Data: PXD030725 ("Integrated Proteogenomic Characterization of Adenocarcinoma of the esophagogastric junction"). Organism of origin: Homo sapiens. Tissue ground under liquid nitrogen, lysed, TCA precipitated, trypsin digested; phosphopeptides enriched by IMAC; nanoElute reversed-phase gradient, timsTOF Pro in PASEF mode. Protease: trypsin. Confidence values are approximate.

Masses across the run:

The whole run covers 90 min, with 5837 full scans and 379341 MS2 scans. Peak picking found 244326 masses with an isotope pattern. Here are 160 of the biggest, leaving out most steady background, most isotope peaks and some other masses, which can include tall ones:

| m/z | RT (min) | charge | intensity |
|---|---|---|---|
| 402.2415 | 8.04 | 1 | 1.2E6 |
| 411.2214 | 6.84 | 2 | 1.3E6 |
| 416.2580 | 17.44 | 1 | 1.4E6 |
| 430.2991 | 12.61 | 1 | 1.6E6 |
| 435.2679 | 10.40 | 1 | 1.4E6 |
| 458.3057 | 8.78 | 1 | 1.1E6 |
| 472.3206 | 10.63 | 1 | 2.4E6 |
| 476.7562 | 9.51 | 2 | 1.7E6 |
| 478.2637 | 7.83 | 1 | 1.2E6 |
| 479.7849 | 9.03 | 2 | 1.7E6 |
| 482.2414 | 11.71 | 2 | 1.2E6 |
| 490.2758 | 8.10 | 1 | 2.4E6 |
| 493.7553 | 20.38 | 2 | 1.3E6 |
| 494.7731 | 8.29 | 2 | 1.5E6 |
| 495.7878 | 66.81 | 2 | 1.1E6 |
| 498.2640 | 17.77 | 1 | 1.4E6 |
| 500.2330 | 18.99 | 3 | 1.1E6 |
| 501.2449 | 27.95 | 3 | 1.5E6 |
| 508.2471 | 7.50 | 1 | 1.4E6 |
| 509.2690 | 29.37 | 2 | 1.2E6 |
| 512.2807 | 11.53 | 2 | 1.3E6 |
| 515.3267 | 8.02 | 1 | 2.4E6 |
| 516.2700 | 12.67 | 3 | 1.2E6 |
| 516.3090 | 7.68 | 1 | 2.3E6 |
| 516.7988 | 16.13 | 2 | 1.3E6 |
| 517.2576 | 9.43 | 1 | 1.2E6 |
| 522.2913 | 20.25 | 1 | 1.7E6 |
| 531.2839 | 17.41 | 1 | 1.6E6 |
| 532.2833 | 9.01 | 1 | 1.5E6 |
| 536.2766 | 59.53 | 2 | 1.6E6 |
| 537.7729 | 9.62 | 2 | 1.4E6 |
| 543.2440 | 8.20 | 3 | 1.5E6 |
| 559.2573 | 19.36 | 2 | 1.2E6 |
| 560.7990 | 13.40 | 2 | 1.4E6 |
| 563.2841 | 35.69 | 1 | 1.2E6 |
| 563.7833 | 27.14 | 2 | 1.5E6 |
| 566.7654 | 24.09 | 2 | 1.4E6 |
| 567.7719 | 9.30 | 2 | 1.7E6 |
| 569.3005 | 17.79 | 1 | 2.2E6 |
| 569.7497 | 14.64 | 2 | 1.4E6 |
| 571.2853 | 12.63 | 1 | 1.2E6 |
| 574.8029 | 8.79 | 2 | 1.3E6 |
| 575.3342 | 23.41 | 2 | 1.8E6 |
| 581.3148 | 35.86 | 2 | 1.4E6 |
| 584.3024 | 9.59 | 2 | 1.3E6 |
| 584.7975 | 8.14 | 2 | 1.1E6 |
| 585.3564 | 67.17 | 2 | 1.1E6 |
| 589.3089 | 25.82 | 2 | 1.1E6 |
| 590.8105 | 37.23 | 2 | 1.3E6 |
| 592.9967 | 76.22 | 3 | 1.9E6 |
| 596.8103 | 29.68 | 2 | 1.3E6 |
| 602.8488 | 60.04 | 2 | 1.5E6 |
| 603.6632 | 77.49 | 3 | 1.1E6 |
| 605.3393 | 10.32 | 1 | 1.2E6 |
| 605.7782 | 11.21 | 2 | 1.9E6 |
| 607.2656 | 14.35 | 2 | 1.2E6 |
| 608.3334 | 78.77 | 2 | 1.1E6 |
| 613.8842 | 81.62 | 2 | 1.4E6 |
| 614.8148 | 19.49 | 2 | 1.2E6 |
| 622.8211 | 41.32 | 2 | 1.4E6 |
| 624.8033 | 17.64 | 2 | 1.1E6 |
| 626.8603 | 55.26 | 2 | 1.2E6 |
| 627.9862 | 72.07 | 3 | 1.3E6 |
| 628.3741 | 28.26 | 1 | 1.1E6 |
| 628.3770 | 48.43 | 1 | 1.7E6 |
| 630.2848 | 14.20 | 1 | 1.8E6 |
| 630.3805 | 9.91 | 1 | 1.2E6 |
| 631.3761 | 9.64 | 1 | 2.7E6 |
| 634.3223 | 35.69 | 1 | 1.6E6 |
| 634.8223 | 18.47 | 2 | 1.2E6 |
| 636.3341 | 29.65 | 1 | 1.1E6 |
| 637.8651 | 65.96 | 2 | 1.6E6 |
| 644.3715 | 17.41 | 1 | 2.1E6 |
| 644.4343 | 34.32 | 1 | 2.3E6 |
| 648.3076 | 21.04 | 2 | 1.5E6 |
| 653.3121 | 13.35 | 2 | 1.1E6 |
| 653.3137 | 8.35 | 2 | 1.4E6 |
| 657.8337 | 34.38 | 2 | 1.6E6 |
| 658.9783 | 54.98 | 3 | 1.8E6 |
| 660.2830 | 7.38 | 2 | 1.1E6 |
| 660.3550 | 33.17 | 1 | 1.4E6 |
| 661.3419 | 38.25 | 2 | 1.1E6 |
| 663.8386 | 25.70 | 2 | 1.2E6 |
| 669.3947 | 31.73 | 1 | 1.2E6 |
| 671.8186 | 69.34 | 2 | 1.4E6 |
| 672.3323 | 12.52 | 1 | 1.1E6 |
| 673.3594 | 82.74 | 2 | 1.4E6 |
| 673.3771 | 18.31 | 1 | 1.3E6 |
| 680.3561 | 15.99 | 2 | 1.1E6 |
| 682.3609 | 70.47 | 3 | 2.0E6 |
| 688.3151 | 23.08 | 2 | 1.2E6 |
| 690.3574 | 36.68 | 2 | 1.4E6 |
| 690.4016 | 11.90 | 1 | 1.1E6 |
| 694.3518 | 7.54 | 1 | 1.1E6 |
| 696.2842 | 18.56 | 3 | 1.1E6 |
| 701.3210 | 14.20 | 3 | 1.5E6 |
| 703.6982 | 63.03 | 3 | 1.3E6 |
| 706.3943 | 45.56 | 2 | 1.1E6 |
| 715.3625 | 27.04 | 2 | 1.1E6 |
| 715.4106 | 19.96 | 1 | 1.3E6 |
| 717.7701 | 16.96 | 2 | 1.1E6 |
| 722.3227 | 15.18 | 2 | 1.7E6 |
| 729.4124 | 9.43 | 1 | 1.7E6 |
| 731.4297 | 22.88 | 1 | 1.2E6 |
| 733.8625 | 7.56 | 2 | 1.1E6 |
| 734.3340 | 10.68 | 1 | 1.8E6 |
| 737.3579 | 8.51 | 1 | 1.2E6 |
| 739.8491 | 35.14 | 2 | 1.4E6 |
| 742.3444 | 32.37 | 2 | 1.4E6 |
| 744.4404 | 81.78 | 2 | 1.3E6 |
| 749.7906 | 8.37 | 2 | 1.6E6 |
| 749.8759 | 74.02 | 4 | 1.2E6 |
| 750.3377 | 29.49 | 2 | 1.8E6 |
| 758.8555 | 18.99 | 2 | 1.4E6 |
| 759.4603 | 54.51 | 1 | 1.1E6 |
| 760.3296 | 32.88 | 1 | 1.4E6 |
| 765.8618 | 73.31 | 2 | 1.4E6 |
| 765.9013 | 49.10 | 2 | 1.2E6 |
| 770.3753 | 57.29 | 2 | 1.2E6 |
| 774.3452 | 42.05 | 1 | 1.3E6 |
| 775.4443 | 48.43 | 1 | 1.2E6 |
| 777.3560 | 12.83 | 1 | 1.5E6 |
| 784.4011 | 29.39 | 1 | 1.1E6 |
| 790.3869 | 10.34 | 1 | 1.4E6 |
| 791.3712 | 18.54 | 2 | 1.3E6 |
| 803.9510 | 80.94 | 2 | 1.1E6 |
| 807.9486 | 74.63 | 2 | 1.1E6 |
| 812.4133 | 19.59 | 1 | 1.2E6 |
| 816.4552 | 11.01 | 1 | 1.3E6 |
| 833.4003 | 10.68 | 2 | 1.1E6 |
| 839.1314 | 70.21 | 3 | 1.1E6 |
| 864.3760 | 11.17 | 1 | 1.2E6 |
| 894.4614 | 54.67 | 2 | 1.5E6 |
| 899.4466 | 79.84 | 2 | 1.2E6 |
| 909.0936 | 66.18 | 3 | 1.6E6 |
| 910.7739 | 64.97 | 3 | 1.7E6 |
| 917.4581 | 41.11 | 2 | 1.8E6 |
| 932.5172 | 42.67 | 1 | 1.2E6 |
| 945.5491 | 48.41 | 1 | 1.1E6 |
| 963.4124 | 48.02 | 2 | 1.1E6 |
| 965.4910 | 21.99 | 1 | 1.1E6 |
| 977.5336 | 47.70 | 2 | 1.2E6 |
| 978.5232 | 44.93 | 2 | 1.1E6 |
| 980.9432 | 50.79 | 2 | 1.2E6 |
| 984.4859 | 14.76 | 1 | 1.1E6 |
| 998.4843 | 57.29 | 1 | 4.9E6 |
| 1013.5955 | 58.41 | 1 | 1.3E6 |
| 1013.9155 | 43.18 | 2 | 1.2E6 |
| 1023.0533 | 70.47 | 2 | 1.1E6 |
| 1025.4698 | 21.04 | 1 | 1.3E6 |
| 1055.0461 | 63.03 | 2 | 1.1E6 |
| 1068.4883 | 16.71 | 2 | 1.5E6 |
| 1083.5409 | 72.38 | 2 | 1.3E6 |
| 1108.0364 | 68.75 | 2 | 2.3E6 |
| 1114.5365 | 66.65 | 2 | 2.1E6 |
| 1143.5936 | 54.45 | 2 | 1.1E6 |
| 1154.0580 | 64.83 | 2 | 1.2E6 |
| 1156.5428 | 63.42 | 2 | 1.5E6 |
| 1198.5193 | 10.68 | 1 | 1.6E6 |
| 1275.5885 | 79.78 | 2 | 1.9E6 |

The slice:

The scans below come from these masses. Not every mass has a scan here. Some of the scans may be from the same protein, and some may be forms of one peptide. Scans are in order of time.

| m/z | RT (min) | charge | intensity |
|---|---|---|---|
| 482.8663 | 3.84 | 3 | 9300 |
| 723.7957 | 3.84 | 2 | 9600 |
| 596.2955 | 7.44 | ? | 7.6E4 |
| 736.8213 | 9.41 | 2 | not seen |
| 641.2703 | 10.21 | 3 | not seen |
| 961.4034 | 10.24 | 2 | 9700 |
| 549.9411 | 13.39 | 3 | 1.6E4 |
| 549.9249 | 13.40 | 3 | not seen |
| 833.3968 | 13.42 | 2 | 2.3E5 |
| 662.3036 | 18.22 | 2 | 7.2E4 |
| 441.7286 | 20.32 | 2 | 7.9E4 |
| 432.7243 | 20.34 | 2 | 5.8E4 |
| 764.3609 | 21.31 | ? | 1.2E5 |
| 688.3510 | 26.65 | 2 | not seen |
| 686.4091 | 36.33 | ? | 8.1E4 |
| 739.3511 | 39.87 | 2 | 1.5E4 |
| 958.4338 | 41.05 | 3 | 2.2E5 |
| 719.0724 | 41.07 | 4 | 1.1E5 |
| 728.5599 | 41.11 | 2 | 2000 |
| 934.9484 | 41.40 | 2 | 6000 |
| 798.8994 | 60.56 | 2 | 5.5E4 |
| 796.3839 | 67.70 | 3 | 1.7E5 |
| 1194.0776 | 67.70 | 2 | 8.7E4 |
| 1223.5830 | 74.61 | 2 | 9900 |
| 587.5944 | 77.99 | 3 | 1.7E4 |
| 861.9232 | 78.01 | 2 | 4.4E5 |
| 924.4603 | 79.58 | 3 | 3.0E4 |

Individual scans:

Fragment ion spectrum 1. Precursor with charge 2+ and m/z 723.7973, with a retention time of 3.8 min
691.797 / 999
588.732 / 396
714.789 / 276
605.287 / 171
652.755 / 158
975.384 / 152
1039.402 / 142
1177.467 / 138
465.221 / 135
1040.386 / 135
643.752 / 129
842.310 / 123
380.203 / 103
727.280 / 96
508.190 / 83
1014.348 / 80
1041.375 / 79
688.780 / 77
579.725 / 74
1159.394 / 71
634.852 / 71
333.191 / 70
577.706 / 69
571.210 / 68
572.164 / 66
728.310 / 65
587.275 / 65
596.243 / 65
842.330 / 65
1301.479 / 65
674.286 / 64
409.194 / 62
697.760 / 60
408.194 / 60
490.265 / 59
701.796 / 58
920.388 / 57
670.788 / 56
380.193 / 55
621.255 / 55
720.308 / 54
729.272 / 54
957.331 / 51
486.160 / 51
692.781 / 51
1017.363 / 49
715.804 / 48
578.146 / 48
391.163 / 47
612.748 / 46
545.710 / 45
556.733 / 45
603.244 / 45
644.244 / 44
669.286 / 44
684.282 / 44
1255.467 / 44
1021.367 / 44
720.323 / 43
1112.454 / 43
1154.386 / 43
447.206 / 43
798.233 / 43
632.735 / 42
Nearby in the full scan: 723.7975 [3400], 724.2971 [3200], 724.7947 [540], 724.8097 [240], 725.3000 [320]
Peak labels:
mz,ion
490.265,y5
605.287,y6 +D
720.323,y7 +D
1039.402,y10 +GM[Oxidation]D
588.732,y11++ +H
652.755,y12++ +Q
408.194,b4
465.221,b5 +G
727.280,b7 +M[Oxidation]D
842.310,b8 +D
957.331,b9 +D
1014.348,b10 +G
587.275,y6-H2O
1112.454,y11-CH4SO
556.733,y11-CH4SO++
579.725,y11-H2O++
643.752,y12-H2O++
644.244,y12-NH3++
447.206,b5-H2O
577.706,b12-H2O++
380.203,a4
691.797,precursor-CH4SO++
714.789,precursor-H2O++
Shortlist: {"AAQHGM[Oxidation]DDDGTGQK": "very strong, 99%"}
From: Gelsolin (GSN, P06396)

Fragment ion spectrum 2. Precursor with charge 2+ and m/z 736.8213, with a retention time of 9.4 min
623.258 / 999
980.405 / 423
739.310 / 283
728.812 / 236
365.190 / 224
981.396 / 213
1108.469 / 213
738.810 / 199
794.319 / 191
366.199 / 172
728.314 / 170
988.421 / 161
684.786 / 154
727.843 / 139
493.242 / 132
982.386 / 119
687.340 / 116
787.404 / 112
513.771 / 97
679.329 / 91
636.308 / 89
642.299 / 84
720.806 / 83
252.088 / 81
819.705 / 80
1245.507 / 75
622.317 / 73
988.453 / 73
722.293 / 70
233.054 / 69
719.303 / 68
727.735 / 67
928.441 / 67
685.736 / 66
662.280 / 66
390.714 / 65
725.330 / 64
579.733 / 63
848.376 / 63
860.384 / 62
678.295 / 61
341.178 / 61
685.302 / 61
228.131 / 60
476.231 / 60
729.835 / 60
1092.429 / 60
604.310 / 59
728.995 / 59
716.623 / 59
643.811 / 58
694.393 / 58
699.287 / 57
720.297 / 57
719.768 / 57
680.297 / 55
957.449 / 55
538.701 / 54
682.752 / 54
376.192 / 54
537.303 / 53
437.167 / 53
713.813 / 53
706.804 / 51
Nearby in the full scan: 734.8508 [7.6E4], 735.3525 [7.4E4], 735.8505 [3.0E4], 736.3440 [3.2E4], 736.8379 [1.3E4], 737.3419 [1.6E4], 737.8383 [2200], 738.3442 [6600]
Peak labels:
mz,ion
376.192,y3 +SNR
794.319,y7
980.405,y8 +W
1108.469,y9 +Q
1245.507,y10 +H
623.258,y10++
228.131,b2 +NI
365.190,b3 +H
493.242,b4 +Q
679.329,b5 +W
476.231,b4-NH3
728.314,precursor-NH3++
728.812,precursor-NH3++ 13C
Shortlist: {"NIHQWC[Carbamidomethyl]GSNSNR": "moderate, 80%"}
From: Gelsolin (GSN, P06396), if the peptide is right

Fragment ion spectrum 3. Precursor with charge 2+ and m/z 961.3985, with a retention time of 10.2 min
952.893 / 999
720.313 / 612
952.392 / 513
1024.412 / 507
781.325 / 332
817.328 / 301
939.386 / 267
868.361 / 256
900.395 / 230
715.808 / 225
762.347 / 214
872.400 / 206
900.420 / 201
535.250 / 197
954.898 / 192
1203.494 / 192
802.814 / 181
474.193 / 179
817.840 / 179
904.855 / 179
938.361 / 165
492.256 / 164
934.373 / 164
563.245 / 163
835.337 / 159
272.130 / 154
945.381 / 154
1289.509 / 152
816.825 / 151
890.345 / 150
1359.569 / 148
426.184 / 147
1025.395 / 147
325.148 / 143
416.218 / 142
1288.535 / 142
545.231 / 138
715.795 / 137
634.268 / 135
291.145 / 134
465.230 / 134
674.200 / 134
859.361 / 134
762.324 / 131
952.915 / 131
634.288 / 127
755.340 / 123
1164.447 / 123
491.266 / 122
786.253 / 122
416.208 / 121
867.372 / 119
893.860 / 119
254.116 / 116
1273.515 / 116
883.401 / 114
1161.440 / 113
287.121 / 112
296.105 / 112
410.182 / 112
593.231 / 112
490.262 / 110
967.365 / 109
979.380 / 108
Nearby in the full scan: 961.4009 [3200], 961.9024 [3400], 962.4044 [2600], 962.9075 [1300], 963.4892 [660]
Peak labels:
mz,ion
490.262,y5
720.313,y7 +DD
835.337,y8 +D
1288.535,y12
1359.569,y13 +A
715.808,y14++ +A
781.325,y15++ +M
816.825,y16++ +A
867.372,y17++ +T
563.245,b6
634.288,b7 +A
762.347,b8 +Q
416.218,y4-NH3
817.328,y8-H2O
474.193,b5-H2O
545.231,b6-H2O
939.386,b10-NH3
593.231,b12-NH3++
952.392,precursor-H2O++
952.893,precursor-NH3++
Shortlist: {"TSTAMAAQHGMDDDGTGQK": "very strong, 99%"}
From: Gelsolin (GSN, P06396)

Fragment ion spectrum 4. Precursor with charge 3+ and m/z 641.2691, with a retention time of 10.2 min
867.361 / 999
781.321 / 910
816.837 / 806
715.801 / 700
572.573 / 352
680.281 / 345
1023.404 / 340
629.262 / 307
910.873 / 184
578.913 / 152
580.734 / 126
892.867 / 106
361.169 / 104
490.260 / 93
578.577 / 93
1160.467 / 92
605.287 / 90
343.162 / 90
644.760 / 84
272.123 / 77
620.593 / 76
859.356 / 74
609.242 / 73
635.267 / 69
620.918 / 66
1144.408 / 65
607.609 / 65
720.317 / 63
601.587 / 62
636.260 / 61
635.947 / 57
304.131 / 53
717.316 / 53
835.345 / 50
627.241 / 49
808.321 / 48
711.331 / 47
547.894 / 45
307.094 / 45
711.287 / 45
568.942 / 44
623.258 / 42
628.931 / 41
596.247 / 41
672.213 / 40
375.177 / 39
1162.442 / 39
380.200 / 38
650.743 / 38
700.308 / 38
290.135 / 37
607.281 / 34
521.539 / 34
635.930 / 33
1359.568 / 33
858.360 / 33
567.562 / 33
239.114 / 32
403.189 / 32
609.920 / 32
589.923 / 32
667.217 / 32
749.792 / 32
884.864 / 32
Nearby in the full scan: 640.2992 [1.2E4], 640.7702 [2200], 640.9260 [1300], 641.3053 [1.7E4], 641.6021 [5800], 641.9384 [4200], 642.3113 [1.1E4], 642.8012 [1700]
The same neutral mass as scan 3, at another charge and at about the same time. Recurring here: that scan's y5, y7, y8, y13, y14++, y15++, y16++ and y17++.
Peak labels:
mz,ion
490.260,y5
605.287,y6 +D
720.317,y7 +D
835.345,y8 +D
1023.404,y10 +GM
1160.467,y11 +H
580.734,y11++
644.760,y12++ +Q
1359.568,y13 +A
680.281,y13++
715.801,y14++ +A
781.321,y15++ +M
816.837,y16++ +A
867.361,y17++ +T
578.577,y17+++
910.873,y18++ +S
290.135,b3 +TST
361.169,b4 +A
636.260,y12-NH3++
808.321,y16-NH3++
858.360,y17-H2O++
272.123,b3-H2O
343.162,b4-H2O
650.743,b13-NH3++
635.267,precursor-H2O+++
304.131,internal TAM
578.913,y17+++ 13C
Shortlist: {"TSTAMAAQHGMDDDGTGQK": "very strong, 99%"}
From: Gelsolin (GSN, P06396)

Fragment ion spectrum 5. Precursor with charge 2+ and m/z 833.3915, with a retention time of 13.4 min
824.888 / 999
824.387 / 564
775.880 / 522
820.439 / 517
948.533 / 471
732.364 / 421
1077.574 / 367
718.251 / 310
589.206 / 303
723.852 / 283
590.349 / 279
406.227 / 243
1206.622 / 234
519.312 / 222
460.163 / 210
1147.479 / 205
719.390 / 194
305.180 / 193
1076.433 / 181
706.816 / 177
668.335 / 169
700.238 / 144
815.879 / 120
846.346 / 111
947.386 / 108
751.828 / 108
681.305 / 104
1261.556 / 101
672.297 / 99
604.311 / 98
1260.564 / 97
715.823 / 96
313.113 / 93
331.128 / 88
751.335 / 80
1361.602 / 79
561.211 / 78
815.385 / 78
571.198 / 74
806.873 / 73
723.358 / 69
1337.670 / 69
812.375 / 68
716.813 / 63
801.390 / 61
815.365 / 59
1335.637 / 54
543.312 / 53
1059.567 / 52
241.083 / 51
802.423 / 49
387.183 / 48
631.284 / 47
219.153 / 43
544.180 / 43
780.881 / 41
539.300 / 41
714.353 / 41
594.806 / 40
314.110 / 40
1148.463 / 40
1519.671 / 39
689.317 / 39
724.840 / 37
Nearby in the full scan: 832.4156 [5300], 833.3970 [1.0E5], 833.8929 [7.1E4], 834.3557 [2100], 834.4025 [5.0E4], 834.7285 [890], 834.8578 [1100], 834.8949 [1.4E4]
Peak labels:
mz,ion
305.180,y3 +SAK
406.227,y4 +T
519.312,y5 +L
590.349,y6 +A
719.390,y7 +E
820.439,y8 +T
948.533,y9 +K
1077.574,y10 +E
1206.622,y11 +E
668.335,y12++ +E
732.364,y13++ +Q
775.880,y14++ +S
331.128,b3 +DSQ
460.163,b4 +E
589.206,b5 +E
718.251,b6 +E
846.346,b7 +K
947.386,b8 +T
1076.433,b9 +E
1147.479,b10 +A
1260.564,b11 +L
1361.602,b12 +T
681.305,b12++
1519.671,b14 +SA
802.423,y8-H2O
1059.567,y10-H2O
594.806,y11-H2O++
723.358,y13-H2O++
723.852,y13-NH3++
313.113,b3-H2O
571.198,b5-H2O
700.238,b6-H2O
672.297,b12-H2O++
715.823,b13-H2O++
751.335,b14-H2O++
751.828,b14-NH3++
561.211,a5
824.387,precursor-H2O++
387.183,internal EEK
824.888,precursor-H2O++ 13C
Shortlist: {"DSQEEEKTEALTSAK": "very strong, 99%"}
From: Gelsolin (GSN, P06396)

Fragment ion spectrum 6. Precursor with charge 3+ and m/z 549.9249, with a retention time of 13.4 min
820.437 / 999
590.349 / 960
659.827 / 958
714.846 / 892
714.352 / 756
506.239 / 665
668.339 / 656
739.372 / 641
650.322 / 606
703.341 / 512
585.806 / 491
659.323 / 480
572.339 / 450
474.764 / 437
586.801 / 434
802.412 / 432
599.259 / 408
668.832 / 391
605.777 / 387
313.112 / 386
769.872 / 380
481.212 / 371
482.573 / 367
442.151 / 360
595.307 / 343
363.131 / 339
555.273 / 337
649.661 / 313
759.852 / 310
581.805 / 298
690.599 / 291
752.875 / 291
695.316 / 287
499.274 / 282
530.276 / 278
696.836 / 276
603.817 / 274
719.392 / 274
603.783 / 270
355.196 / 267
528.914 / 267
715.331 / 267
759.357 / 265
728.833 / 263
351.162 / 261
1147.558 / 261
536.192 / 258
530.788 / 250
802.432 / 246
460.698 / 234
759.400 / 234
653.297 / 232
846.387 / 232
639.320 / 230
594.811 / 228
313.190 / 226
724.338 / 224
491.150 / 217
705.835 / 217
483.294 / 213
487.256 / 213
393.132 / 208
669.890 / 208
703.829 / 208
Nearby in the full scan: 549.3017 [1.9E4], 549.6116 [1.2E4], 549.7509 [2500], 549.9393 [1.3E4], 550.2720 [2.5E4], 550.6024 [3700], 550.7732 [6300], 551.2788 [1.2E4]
Peak labels:
mz,ion
590.349,y6
719.392,y7 +E
820.437,y8 +T
474.764,y9++ +K
603.817,y11++ +EE
659.323,y12++ +E[Dehydrated]
482.573,y13+++ +Q
442.151,b4
572.339,y6-H2O
802.432,y8-H2O
530.788,y10-NH3++
594.811,y11-H2O++
595.307,y11-NH3++
650.322,y12-H2O++
714.352,y13-H2O++
714.846,y13-NH3++
313.112,b3-H2O
Shortlist: {"DSQE[Dehydrated]EEKTEALTSAK": "very weak, 10%", "DSQEEE[Dehydrated]KTEALTSAK": "very weak, 10%", "DSQEE[Dehydrated]EKTEALTSAK": "very weak, 5%", "D[Dehydrated]SQEEEKTEALTSAK": "very weak, 5%"}
Positional isomers that this scan does not fully resolve.
From: Gelsolin (GSN, P06396), if the peptide is right

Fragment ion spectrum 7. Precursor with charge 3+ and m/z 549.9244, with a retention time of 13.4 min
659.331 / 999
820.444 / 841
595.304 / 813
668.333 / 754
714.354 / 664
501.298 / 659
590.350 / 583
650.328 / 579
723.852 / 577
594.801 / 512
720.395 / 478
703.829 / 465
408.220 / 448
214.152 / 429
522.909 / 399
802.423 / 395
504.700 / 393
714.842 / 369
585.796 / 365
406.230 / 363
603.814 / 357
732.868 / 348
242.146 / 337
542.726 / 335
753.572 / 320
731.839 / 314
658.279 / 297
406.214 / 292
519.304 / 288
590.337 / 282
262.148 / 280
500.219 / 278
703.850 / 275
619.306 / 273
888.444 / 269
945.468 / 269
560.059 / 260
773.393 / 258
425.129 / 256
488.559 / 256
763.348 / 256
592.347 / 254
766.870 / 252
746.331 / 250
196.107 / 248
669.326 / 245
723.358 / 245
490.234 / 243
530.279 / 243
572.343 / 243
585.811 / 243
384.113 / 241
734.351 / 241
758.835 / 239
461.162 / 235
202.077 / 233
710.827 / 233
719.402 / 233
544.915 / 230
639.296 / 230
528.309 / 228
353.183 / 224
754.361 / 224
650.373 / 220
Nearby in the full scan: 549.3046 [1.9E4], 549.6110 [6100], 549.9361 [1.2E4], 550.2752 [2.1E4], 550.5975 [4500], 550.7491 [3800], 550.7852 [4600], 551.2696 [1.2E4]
Peak labels: no assignments
Shortlist: no reliable match

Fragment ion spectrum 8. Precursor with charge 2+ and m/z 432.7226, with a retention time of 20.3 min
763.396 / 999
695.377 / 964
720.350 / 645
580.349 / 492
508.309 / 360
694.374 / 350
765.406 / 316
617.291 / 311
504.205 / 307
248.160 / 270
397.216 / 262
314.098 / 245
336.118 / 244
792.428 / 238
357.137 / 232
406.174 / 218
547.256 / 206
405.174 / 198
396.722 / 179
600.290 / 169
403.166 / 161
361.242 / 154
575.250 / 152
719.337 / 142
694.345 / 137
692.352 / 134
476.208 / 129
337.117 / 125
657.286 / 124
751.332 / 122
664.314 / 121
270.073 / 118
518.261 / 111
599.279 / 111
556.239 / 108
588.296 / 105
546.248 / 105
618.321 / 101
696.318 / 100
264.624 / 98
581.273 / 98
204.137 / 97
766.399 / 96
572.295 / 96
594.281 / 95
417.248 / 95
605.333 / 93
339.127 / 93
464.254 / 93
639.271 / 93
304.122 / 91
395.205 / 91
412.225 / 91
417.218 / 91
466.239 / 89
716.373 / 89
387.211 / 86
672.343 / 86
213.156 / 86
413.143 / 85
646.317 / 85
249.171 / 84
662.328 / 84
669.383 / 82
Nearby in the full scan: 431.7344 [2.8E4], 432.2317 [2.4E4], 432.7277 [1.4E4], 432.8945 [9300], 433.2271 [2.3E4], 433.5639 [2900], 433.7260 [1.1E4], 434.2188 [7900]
Peak labels:
mz,ion
248.160,y2 +TK
361.242,y3 +I
508.309,y4 +F
605.333,y5 +D[Dehydrated]
692.352,y6 +S
763.396,y7 +A
357.137,b4
504.205,b5 +F
617.291,b6 +I
588.296,y5-NH3
339.127,b4-H2O
599.279,b6-H2O
476.208,a5
Shortlist: {"TASD[Dehydrated]FITK": "moderate, 80%", "TAS[Dehydrated]DFITK": "very weak, 10%"}
Positional isomers that this scan does not fully resolve.
From: Gelsolin (GSN, P06396)

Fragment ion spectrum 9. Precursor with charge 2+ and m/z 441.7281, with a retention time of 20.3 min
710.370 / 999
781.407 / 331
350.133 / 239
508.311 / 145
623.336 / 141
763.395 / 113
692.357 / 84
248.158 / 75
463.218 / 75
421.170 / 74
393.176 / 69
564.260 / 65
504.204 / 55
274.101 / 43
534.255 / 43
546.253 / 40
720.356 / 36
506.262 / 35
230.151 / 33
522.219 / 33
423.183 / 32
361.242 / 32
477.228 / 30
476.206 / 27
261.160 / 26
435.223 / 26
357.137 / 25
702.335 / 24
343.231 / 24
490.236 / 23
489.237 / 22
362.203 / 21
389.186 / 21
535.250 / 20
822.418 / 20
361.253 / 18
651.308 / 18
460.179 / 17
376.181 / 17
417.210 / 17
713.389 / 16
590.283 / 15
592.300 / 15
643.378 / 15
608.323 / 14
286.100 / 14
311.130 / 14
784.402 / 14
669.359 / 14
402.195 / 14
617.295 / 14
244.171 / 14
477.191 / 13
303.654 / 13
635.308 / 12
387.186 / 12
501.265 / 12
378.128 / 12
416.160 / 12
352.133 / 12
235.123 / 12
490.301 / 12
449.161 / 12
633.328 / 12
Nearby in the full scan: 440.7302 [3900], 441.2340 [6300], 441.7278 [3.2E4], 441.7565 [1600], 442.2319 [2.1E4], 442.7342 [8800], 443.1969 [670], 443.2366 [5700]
Peak labels:
mz,ion
248.158,y2 +TK
361.242,y3 +I
508.311,y4 +F
623.336,y5 +D
710.370,y6 +S
781.407,y7 +A
522.219,b5
635.308,b6 +I
230.151,y2-H2O
343.231,y3-H2O
490.301,y4-H2O
692.357,y6-H2O
763.395,y7-H2O
357.137,b4-H2O
504.204,b5-H2O
617.295,b6-H2O
261.160,internal FI
274.101,internal ASD
350.133,internal SDF
421.170,internal ASDF
463.218,internal SDFI
Shortlist: {"TASDFITK": "very strong, 99%"}
From: Gelsolin (GSN, P06396)

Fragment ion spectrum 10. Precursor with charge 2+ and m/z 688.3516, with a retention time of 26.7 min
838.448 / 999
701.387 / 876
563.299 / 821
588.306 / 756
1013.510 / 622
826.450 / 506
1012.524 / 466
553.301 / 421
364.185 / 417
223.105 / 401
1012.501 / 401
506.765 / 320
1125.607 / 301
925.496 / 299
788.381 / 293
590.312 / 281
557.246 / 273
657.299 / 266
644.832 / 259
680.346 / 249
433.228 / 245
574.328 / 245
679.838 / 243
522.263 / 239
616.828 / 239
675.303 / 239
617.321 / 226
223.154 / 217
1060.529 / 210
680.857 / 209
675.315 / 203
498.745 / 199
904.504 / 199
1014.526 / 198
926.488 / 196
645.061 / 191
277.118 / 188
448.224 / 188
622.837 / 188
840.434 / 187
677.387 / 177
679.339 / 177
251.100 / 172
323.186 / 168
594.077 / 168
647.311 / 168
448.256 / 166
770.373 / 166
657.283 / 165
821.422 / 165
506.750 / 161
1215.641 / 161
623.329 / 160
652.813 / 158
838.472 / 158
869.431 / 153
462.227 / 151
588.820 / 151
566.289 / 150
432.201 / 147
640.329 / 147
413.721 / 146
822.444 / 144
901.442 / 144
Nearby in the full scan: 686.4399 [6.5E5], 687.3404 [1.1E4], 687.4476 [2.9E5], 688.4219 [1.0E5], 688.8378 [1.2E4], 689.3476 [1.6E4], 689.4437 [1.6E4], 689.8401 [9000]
Peak labels:
mz,ion
588.306,y5
701.387,y6 +I
838.448,y7 +H
925.496,y8 +S
1012.524,y9 +S
506.765,y9++
1125.607,y10 +L
563.299,y10++
644.832,y11++ +Y
251.100,b2 +SY
364.185,b3 +L
675.315,b6 +SSH
788.381,b7 +I
821.422,y7-NH3
657.299,b6-H2O
770.373,b7-H2O
223.105,a2
647.311,a6
679.339,precursor-H2O++
679.838,precursor-NH3++
680.346,precursor-NH3++ 13C
Shortlist: {"SYLSSHIANVER": "very strong, 99%"}
From: Gelsolin (GSN, P06396)

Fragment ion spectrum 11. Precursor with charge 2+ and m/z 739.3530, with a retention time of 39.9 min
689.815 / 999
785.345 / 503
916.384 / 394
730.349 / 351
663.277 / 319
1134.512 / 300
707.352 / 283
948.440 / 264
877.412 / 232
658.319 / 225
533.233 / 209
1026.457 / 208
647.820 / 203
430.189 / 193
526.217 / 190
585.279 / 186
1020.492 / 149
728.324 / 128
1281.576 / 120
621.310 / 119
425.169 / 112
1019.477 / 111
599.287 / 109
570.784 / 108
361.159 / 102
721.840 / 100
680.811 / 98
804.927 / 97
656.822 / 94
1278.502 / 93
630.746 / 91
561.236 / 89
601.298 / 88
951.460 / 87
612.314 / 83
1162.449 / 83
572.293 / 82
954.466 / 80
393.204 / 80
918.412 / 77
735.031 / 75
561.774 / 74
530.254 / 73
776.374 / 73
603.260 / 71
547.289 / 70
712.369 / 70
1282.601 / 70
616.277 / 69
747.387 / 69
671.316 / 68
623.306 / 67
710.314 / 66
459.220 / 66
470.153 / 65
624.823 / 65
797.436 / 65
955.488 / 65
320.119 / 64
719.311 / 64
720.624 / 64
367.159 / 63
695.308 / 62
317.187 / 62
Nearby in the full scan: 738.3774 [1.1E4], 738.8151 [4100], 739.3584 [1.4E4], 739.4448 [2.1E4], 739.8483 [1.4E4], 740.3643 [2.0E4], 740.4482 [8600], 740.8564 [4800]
Peak labels:
mz,ion
425.169,y4
526.217,y5 +T
663.277,y6 +H
776.374,y7 +L
877.412,y8 +T
948.440,y9 +A
1019.477,y10 +A
1134.512,y11 +D
1281.576,y12 +F
689.815,y13++ +P
459.220,b4
530.254,b5 +A
601.298,b6 +A
570.784,b11++
621.310,b12++ +T
656.822,b13++ +A
955.488,y10-CH4SO
680.811,y13-H2O++
561.774,b11-H2O++
612.314,b12-H2O++
647.820,b13-H2O++
707.352,precursor-CH4SO++
730.349,precursor-H2O++
Shortlist: {"VPFDAATLHTSTAM[Oxidation]": "very strong, 99%"}
From: Gelsolin (GSN, P06396)

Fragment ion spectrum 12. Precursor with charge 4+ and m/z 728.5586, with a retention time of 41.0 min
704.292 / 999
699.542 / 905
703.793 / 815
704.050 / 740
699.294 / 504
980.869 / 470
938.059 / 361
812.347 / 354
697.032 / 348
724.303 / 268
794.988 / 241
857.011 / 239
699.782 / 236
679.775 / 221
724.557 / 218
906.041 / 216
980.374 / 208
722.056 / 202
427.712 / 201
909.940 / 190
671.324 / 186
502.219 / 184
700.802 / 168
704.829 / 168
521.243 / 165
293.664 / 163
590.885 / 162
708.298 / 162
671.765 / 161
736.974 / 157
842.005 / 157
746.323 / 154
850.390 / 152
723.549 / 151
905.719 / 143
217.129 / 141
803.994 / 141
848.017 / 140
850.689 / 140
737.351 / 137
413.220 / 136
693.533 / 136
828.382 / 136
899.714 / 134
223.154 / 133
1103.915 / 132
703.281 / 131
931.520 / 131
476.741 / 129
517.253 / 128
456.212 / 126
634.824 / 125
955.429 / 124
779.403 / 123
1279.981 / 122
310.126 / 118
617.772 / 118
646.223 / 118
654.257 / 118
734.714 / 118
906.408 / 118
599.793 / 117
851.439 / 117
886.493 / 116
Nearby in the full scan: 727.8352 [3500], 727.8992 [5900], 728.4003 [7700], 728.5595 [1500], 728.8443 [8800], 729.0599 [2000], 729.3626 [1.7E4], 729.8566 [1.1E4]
Peak labels: no assignments
Shortlist: none found

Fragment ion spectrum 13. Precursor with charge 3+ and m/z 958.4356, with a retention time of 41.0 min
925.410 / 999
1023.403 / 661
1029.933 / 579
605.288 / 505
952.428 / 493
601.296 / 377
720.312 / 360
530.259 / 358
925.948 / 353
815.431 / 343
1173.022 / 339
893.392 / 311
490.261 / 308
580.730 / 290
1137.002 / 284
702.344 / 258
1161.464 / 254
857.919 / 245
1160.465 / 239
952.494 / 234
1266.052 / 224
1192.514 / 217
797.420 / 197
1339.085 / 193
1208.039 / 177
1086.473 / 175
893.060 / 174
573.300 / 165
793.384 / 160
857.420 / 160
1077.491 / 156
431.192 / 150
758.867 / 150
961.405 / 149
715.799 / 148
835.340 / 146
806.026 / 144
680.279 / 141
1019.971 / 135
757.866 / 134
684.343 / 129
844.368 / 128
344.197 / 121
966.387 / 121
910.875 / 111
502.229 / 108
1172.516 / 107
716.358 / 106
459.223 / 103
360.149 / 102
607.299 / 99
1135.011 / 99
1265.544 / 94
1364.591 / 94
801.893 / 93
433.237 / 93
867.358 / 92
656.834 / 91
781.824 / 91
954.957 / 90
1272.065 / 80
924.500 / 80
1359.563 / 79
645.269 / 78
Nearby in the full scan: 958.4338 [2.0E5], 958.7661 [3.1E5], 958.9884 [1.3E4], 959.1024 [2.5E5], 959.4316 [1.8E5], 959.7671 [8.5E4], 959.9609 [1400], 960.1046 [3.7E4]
Relative to scan 4, the neutral mass is about 951.50 Da heavier. The peaks in common include that scan's y10, y11, y11++, y13, y13++, y14++, y17++ and y18++.
Peak labels:
mz,ion
433.237,y4
490.261,y5 +G
605.288,y6 +D
720.312,y7 +D
835.340,y8 +D
966.387,y9 +M
1023.403,y10 +G
1160.465,y11 +H
580.730,y11++
1359.563,y13 +AQ
680.279,y13++
715.799,y14++ +A
867.358,y17++ +TAM
910.875,y18++ +S
961.405,y19++ +T
1029.933,y20++ +H
1086.473,y21++ +L
1137.002,y22++ +T
1172.516,y23++ +A
1208.039,y24++ +A
1265.544,y25++ +D
1339.085,y26++ +F
893.060,y26+++
925.410,y27+++ +P
344.197,b3 +VPF
459.223,b4 +D
530.259,b5 +A
601.296,b6 +A
702.344,b7 +T
815.431,b8 +L
952.494,b9 +H
656.834,b13++
757.866,b15++ +MA
793.384,b16++ +A
857.420,b17++ +Q
925.948,b18++ +H
1019.971,b20++ +GM
1077.491,b21++ +D
1135.011,b22++ +D
1192.514,b23++ +D
684.343,b7-H2O
797.420,b8-H2O
573.300,a6
952.428,precursor-H2O+++
431.192,internal PFDA
502.229,internal PFDAA
857.919,b17++ 13C
893.392,y26+++ 13C
1161.464,y11 13C
1266.052,y25++ 13C
Shortlist: {"VPFDAATLHTSTAMAAQHGMDDDGTGQK": "strong, 95%", "PVFDAATLHTSTAMAAQHGMDDDGTGQK": "very weak, 5%"}
These differ by one swap of neighbours.
From: Gelsolin (GSN, P06396)

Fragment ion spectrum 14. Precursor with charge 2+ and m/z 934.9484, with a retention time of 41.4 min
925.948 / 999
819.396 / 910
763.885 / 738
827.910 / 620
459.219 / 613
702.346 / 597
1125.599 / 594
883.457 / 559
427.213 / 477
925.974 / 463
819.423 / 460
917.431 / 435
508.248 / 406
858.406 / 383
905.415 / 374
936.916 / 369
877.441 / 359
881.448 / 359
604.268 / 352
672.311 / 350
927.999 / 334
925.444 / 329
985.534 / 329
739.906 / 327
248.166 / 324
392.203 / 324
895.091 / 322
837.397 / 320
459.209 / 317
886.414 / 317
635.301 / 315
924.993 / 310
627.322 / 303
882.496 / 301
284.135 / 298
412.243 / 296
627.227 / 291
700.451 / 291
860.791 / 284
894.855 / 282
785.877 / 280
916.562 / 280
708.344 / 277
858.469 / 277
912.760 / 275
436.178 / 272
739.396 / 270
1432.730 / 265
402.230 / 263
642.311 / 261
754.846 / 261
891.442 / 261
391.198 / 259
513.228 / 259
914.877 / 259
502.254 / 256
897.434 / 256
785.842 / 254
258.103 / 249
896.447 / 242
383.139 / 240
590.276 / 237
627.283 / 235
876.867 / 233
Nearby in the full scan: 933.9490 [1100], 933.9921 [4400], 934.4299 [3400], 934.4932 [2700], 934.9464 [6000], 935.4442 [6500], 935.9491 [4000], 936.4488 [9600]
Peak labels: no assignments
Shortlist: not identified

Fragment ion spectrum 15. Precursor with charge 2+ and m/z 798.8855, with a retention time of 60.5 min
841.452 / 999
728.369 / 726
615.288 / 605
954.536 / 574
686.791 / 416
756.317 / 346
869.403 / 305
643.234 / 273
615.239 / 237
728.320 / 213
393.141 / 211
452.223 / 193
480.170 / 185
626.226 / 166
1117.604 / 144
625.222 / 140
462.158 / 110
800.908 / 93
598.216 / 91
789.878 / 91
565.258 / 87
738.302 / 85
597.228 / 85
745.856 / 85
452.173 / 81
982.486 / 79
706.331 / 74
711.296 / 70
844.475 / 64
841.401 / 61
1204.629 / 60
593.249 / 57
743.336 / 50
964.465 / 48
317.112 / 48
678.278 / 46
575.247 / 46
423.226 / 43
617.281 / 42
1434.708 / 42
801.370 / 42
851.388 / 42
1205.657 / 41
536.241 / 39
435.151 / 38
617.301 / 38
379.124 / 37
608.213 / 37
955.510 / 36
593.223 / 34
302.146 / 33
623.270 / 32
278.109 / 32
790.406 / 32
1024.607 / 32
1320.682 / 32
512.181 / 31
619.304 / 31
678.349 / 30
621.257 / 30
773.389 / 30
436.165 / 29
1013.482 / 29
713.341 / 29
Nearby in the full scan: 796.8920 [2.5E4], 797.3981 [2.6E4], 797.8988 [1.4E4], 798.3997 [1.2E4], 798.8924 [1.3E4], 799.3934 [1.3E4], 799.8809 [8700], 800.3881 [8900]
Peak labels:
mz,ion
452.223,y3 +NYR
615.288,y4 +Y
728.369,y5 +L
841.452,y6 +I
954.536,y7 +I
1117.604,y8 +Y
1204.629,y9 +S
278.109,b3 +YGG
393.141,b4 +D
480.170,b5 +S
643.234,b6 +Y
756.317,b7 +I
869.403,b8 +I
982.486,b9 +L
462.158,b5-H2O
625.222,b6-H2O
738.302,b7-H2O
851.388,b8-H2O
964.465,b9-H2O
452.173,a5
615.239,a6
728.320,a7
841.401,a8
789.878,precursor-H2O++
Shortlist: {"YGGDSYIILYNYR": "very strong, 99%"}
From: Gelsolin (GSN, P06396)

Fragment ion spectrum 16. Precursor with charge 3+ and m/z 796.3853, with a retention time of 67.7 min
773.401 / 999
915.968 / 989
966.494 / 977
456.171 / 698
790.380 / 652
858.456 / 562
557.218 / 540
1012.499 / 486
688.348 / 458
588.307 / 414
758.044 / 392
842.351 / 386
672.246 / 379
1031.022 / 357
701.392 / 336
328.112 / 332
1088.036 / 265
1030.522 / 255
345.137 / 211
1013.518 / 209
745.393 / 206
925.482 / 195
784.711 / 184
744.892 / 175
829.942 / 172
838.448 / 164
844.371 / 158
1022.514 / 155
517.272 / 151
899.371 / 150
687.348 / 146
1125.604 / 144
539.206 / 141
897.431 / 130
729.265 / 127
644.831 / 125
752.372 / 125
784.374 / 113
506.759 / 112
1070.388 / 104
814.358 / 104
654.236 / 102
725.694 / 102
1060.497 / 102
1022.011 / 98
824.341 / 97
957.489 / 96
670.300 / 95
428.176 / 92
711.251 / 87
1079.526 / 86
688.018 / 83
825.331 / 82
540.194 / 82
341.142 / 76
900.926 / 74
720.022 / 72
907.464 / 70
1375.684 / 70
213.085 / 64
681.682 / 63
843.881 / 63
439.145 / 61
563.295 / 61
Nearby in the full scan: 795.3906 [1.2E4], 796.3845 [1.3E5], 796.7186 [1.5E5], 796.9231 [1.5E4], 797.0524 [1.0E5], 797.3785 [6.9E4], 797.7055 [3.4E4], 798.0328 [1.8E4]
Against scan 10, the neutral mass is about 1011.45 Da heavier. Shared peaks include scan 10's y5, y6, y7, y8, y9++, y10, y10++ and y11++.
Peak labels:
mz,ion
517.272,y4
588.307,y5 +A
701.392,y6 +I
838.448,y7 +H
925.482,y8 +S
506.759,y9++ +S
1125.604,y10 +L
563.295,y10++
644.831,y11++ +Y
1375.684,y12 +S
688.348,y12++
744.892,y13++ +L
773.401,y14++ +G
829.942,y15++ +L
858.456,y16++ +G
915.968,y17++ +D
966.494,y18++ +T
1030.522,y19++ +Q
687.348,y19+++
1088.036,y20++ +D
725.694,y20+++
758.044,y21+++ +P
213.085,b2 +DP
328.112,b3 +D
456.171,b4 +Q
557.218,b5 +T
672.246,b6 +D
729.265,b7 +G
842.351,b8 +L
899.371,b9 +G
843.881,b16++
907.464,y8-H2O
957.489,y18-H2O++
1022.011,y19-NH3++
1079.526,y20-NH3++
439.145,b4-NH3
539.206,b5-H2O
540.194,b5-NH3
654.236,b6-H2O
711.251,b7-H2O
824.341,b8-H2O
825.331,b8-NH3
428.176,a4
814.358,a8
790.380,precursor-H2O+++
341.142,internal PDQ
345.137,internal DQT
745.393,y13++ 13C
1022.514,y19-NH3++ 13C
1031.022,y19++ 13C
Shortlist: {"DPDQTDGLGLSYLSSHIANVER": "strong, 85%", "PDDQTDGLGLSYLSSHIANVER": "very weak, 10%"}
These differ by one swap of neighbours.
From: Gelsolin (GSN, P06396)
Another precursor seems to contribute: C[Carbamidomethyl]HDYYTTEFLYNLYSSEGK (3+), giving y6 670.300, y8 897.431, y9 1060.497, b8 1070.388

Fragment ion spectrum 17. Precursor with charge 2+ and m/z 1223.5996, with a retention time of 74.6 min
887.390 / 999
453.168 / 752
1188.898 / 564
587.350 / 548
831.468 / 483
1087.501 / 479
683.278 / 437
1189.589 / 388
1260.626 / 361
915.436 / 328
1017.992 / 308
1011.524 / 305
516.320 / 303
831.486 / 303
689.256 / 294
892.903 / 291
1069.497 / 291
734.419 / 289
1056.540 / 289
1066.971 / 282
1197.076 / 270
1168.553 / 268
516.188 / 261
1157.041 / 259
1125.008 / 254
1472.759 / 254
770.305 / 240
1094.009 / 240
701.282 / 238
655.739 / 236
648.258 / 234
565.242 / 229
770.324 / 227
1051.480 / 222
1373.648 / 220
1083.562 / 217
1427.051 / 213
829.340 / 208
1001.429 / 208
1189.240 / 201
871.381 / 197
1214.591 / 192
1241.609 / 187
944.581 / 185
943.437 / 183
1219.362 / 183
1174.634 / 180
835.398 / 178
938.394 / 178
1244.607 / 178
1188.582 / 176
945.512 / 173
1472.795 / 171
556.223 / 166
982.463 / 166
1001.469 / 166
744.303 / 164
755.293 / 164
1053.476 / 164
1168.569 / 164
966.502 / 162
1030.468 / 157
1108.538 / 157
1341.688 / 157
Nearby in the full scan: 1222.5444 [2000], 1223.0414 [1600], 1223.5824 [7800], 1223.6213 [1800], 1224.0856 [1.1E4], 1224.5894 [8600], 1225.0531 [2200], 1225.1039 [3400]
Peak labels:
mz,ion
516.320,y5
587.350,y6 +A
734.419,y7 +F
831.468,y8 +P
945.512,y9 +N
1189.589,y11 +DE
1260.626,y12 +A
1472.759,y14 +LV
1017.992,y20++
701.282,b8
887.390,b10 +SV
1087.501,b12 +SL
1056.540,y10-H2O
1341.688,y13-H2O
683.278,b8-H2O
770.305,b9-H2O
1069.497,b12-H2O
1168.569,b13-H2O
1214.591,precursor-H2O++
Shortlist: {"VSN[Ammonia-loss]GAGTMSVSLVADENPFAQGALK": "weak, 60%"}
From: Gelsolin (GSN, P06396), if the peptide is right

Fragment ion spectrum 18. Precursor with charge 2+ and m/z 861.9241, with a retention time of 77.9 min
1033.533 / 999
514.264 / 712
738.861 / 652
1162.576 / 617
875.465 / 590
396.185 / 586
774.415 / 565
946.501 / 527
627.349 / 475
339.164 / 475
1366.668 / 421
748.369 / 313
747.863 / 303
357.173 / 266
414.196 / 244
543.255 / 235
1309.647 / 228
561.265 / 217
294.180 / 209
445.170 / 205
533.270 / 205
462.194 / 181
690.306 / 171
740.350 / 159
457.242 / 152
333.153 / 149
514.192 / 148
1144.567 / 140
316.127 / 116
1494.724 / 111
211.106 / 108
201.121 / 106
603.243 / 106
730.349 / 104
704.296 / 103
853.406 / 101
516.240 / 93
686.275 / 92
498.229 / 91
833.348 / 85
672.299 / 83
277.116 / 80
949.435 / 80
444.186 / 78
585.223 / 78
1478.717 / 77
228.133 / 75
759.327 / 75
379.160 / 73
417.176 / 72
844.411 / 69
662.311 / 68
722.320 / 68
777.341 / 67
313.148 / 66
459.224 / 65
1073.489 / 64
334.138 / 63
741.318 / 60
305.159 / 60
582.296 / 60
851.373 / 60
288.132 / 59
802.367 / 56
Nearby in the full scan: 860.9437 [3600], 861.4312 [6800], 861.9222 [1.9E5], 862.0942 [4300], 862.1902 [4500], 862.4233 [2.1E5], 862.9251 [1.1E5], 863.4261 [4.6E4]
Peak labels:
mz,ion
294.180,y2 +FK
457.242,y3 +Y
514.264,y4 +G
627.349,y5 +L
774.415,y6 +F
875.465,y7 +T
946.501,y8 +A
1033.533,y9 +S
1162.576,y10 +E
1309.647,y11 +F
1366.668,y12 +G
1494.724,y13 +Q
747.863,y13++
357.173,b3 +EVQ
414.196,b4 +G
561.265,b5 +F
690.306,b6 +E
777.341,b7 +S
949.435,b9 +AT
1144.567,y10-H2O
738.861,y13-H2O++
211.106,b2-H2O
339.164,b3-H2O
396.185,b4-H2O
543.255,b5-H2O
672.299,b6-H2O
759.327,b7-H2O
201.121,a2
533.270,a5
662.311,a6
853.406,precursor-NH3++
228.133,internal VQ
277.116,internal FE
316.127,internal GFE-H2O
333.153,internal QGF
334.138,internal GFE
462.194,internal QGFE
748.369,y13++ 13C
Shortlist: {"EVQGFESATFLGYFK": "very strong, 99%"}
From: Gelsolin (GSN, P06396)

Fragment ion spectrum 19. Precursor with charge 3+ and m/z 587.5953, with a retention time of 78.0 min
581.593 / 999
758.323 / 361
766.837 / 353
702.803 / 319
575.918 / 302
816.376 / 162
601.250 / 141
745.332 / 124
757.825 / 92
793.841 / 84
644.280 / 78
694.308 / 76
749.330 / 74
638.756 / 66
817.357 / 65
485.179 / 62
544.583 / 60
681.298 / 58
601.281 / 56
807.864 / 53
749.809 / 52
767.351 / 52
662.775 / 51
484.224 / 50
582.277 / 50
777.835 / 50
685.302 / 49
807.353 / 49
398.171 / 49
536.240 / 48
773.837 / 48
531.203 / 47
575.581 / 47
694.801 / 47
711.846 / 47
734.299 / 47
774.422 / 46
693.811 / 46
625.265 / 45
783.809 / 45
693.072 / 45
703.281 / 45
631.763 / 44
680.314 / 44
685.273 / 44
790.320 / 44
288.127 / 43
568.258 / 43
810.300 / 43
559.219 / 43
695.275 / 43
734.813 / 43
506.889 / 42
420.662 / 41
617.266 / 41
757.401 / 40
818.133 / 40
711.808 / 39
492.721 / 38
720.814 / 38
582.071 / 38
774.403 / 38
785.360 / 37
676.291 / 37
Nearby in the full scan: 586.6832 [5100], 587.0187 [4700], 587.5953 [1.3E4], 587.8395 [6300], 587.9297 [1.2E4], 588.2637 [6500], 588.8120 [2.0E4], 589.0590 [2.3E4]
Peak labels: no assignments
Shortlist: no confident match

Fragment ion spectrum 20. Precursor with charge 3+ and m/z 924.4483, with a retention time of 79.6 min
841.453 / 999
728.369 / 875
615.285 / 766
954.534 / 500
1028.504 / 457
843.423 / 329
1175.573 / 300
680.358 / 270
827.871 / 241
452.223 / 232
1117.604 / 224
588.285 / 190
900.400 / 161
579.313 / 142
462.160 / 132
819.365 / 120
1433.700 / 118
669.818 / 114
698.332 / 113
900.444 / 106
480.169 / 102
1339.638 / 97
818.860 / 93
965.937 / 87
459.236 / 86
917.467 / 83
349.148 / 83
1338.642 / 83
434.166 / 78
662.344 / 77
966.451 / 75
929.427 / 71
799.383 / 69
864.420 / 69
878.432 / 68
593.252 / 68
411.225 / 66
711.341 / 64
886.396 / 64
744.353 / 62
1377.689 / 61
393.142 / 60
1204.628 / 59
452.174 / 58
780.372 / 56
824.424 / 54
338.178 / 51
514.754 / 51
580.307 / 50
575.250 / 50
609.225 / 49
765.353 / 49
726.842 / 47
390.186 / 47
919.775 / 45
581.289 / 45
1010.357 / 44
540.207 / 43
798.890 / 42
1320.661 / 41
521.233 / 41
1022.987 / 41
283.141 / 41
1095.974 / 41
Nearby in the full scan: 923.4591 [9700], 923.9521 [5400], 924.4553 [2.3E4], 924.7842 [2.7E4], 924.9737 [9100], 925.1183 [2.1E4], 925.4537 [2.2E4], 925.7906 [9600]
Against scan 15, this peptide measures about 1174.57 Da heavier. Shared peaks include scan 15's y3, y4, y5, y6, y7, y8 and y9.
Peak labels:
mz,ion
338.178,y2 +YR
452.223,y3 +N
615.285,y4 +Y
728.369,y5 +L
841.453,y6 +I
954.534,y7 +I
1117.604,y8 +Y
1204.628,y9 +S
1433.700,y12 +GGD
798.890,y13++ +Y
411.225,b4
579.313,b6 +PA
680.358,b7 +T
843.423,b8 +Y
900.444,b9 +G
1028.504,b10 +Q
1175.573,b11 +F
1338.642,b12 +Y
711.341,y5-NH3
824.424,y6-NH3
662.344,b7-H2O
349.148,internal YGQ
393.142,internal YGGD
581.289,internal PVDPAT
1339.638,b12 13C
Shortlist: {"VPVDPATYGQFYGGDSYIILYNYR": "strong, 95%"}
From: Gelsolin (GSN, P06396)

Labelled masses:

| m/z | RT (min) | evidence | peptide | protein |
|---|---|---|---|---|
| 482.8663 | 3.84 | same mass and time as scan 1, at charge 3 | AAQHGM[Oxidation]DDDGTGQK | GSN |
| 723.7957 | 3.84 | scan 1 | AAQHGM[Oxidation]DDDGTGQK | GSN |
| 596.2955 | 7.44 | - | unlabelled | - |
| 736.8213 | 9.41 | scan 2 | NIHQWC[Carbamidomethyl]GSNSNR (uncertain) | GSN, if the peptide is right |
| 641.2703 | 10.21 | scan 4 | TSTAMAAQHGMDDDGTGQK | GSN |
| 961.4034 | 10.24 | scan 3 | TSTAMAAQHGMDDDGTGQK | GSN |
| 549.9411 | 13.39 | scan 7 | unlabelled | - |
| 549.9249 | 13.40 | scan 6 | DSQE[Dehydrated]EEKTEALTSAK (only a guess) | GSN, if the peptide is right |
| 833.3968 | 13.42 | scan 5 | DSQEEEKTEALTSAK | GSN |
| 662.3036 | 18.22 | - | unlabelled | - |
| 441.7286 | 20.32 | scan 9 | TASDFITK | GSN |
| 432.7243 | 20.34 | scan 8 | TASD[Dehydrated]FITK (site uncertain) | GSN |
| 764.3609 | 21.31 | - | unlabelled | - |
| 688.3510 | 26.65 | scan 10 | SYLSSHIANVER | GSN |
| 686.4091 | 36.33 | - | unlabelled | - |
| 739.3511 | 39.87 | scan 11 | VPFDAATLHTSTAM[Oxidation] | GSN |
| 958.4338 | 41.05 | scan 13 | VPFDAATLHTSTAMAAQHGMDDDGTGQK | GSN |
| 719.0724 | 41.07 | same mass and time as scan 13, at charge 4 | VPFDAATLHTSTAMAAQHGMDDDGTGQK | GSN |
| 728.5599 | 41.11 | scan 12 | unlabelled | - |
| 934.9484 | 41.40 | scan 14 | unlabelled | - |
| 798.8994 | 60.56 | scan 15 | YGGDSYIILYNYR | GSN |
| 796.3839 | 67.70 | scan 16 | DPDQTDGLGLSYLSSHIANVER | GSN |
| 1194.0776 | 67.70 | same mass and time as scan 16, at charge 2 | DPDQTDGLGLSYLSSHIANVER | GSN |
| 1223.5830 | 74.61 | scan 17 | VSN[Ammonia-loss]GAGTMSVSLVADENPFAQGALK (uncertain) | GSN, if the peptide is right |
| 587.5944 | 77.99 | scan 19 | unlabelled | - |
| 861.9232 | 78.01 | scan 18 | EVQGFESATFLGYFK | GSN |
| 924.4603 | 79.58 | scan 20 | VPVDPATYGQFYGGDSYIILYNYR | GSN |

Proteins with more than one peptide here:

- Scans 1, 3, 4, 5, 8, 9, 10, 11, 13, 15, 16, 18 and 20: 11 peptides of Gelsolin (GSN, P06396). These scans cover residues 148-162, 361-368, 398-447, 458-481 and 714-728 of its 782 residues. Scans 2, 6 and 17 may belong here too.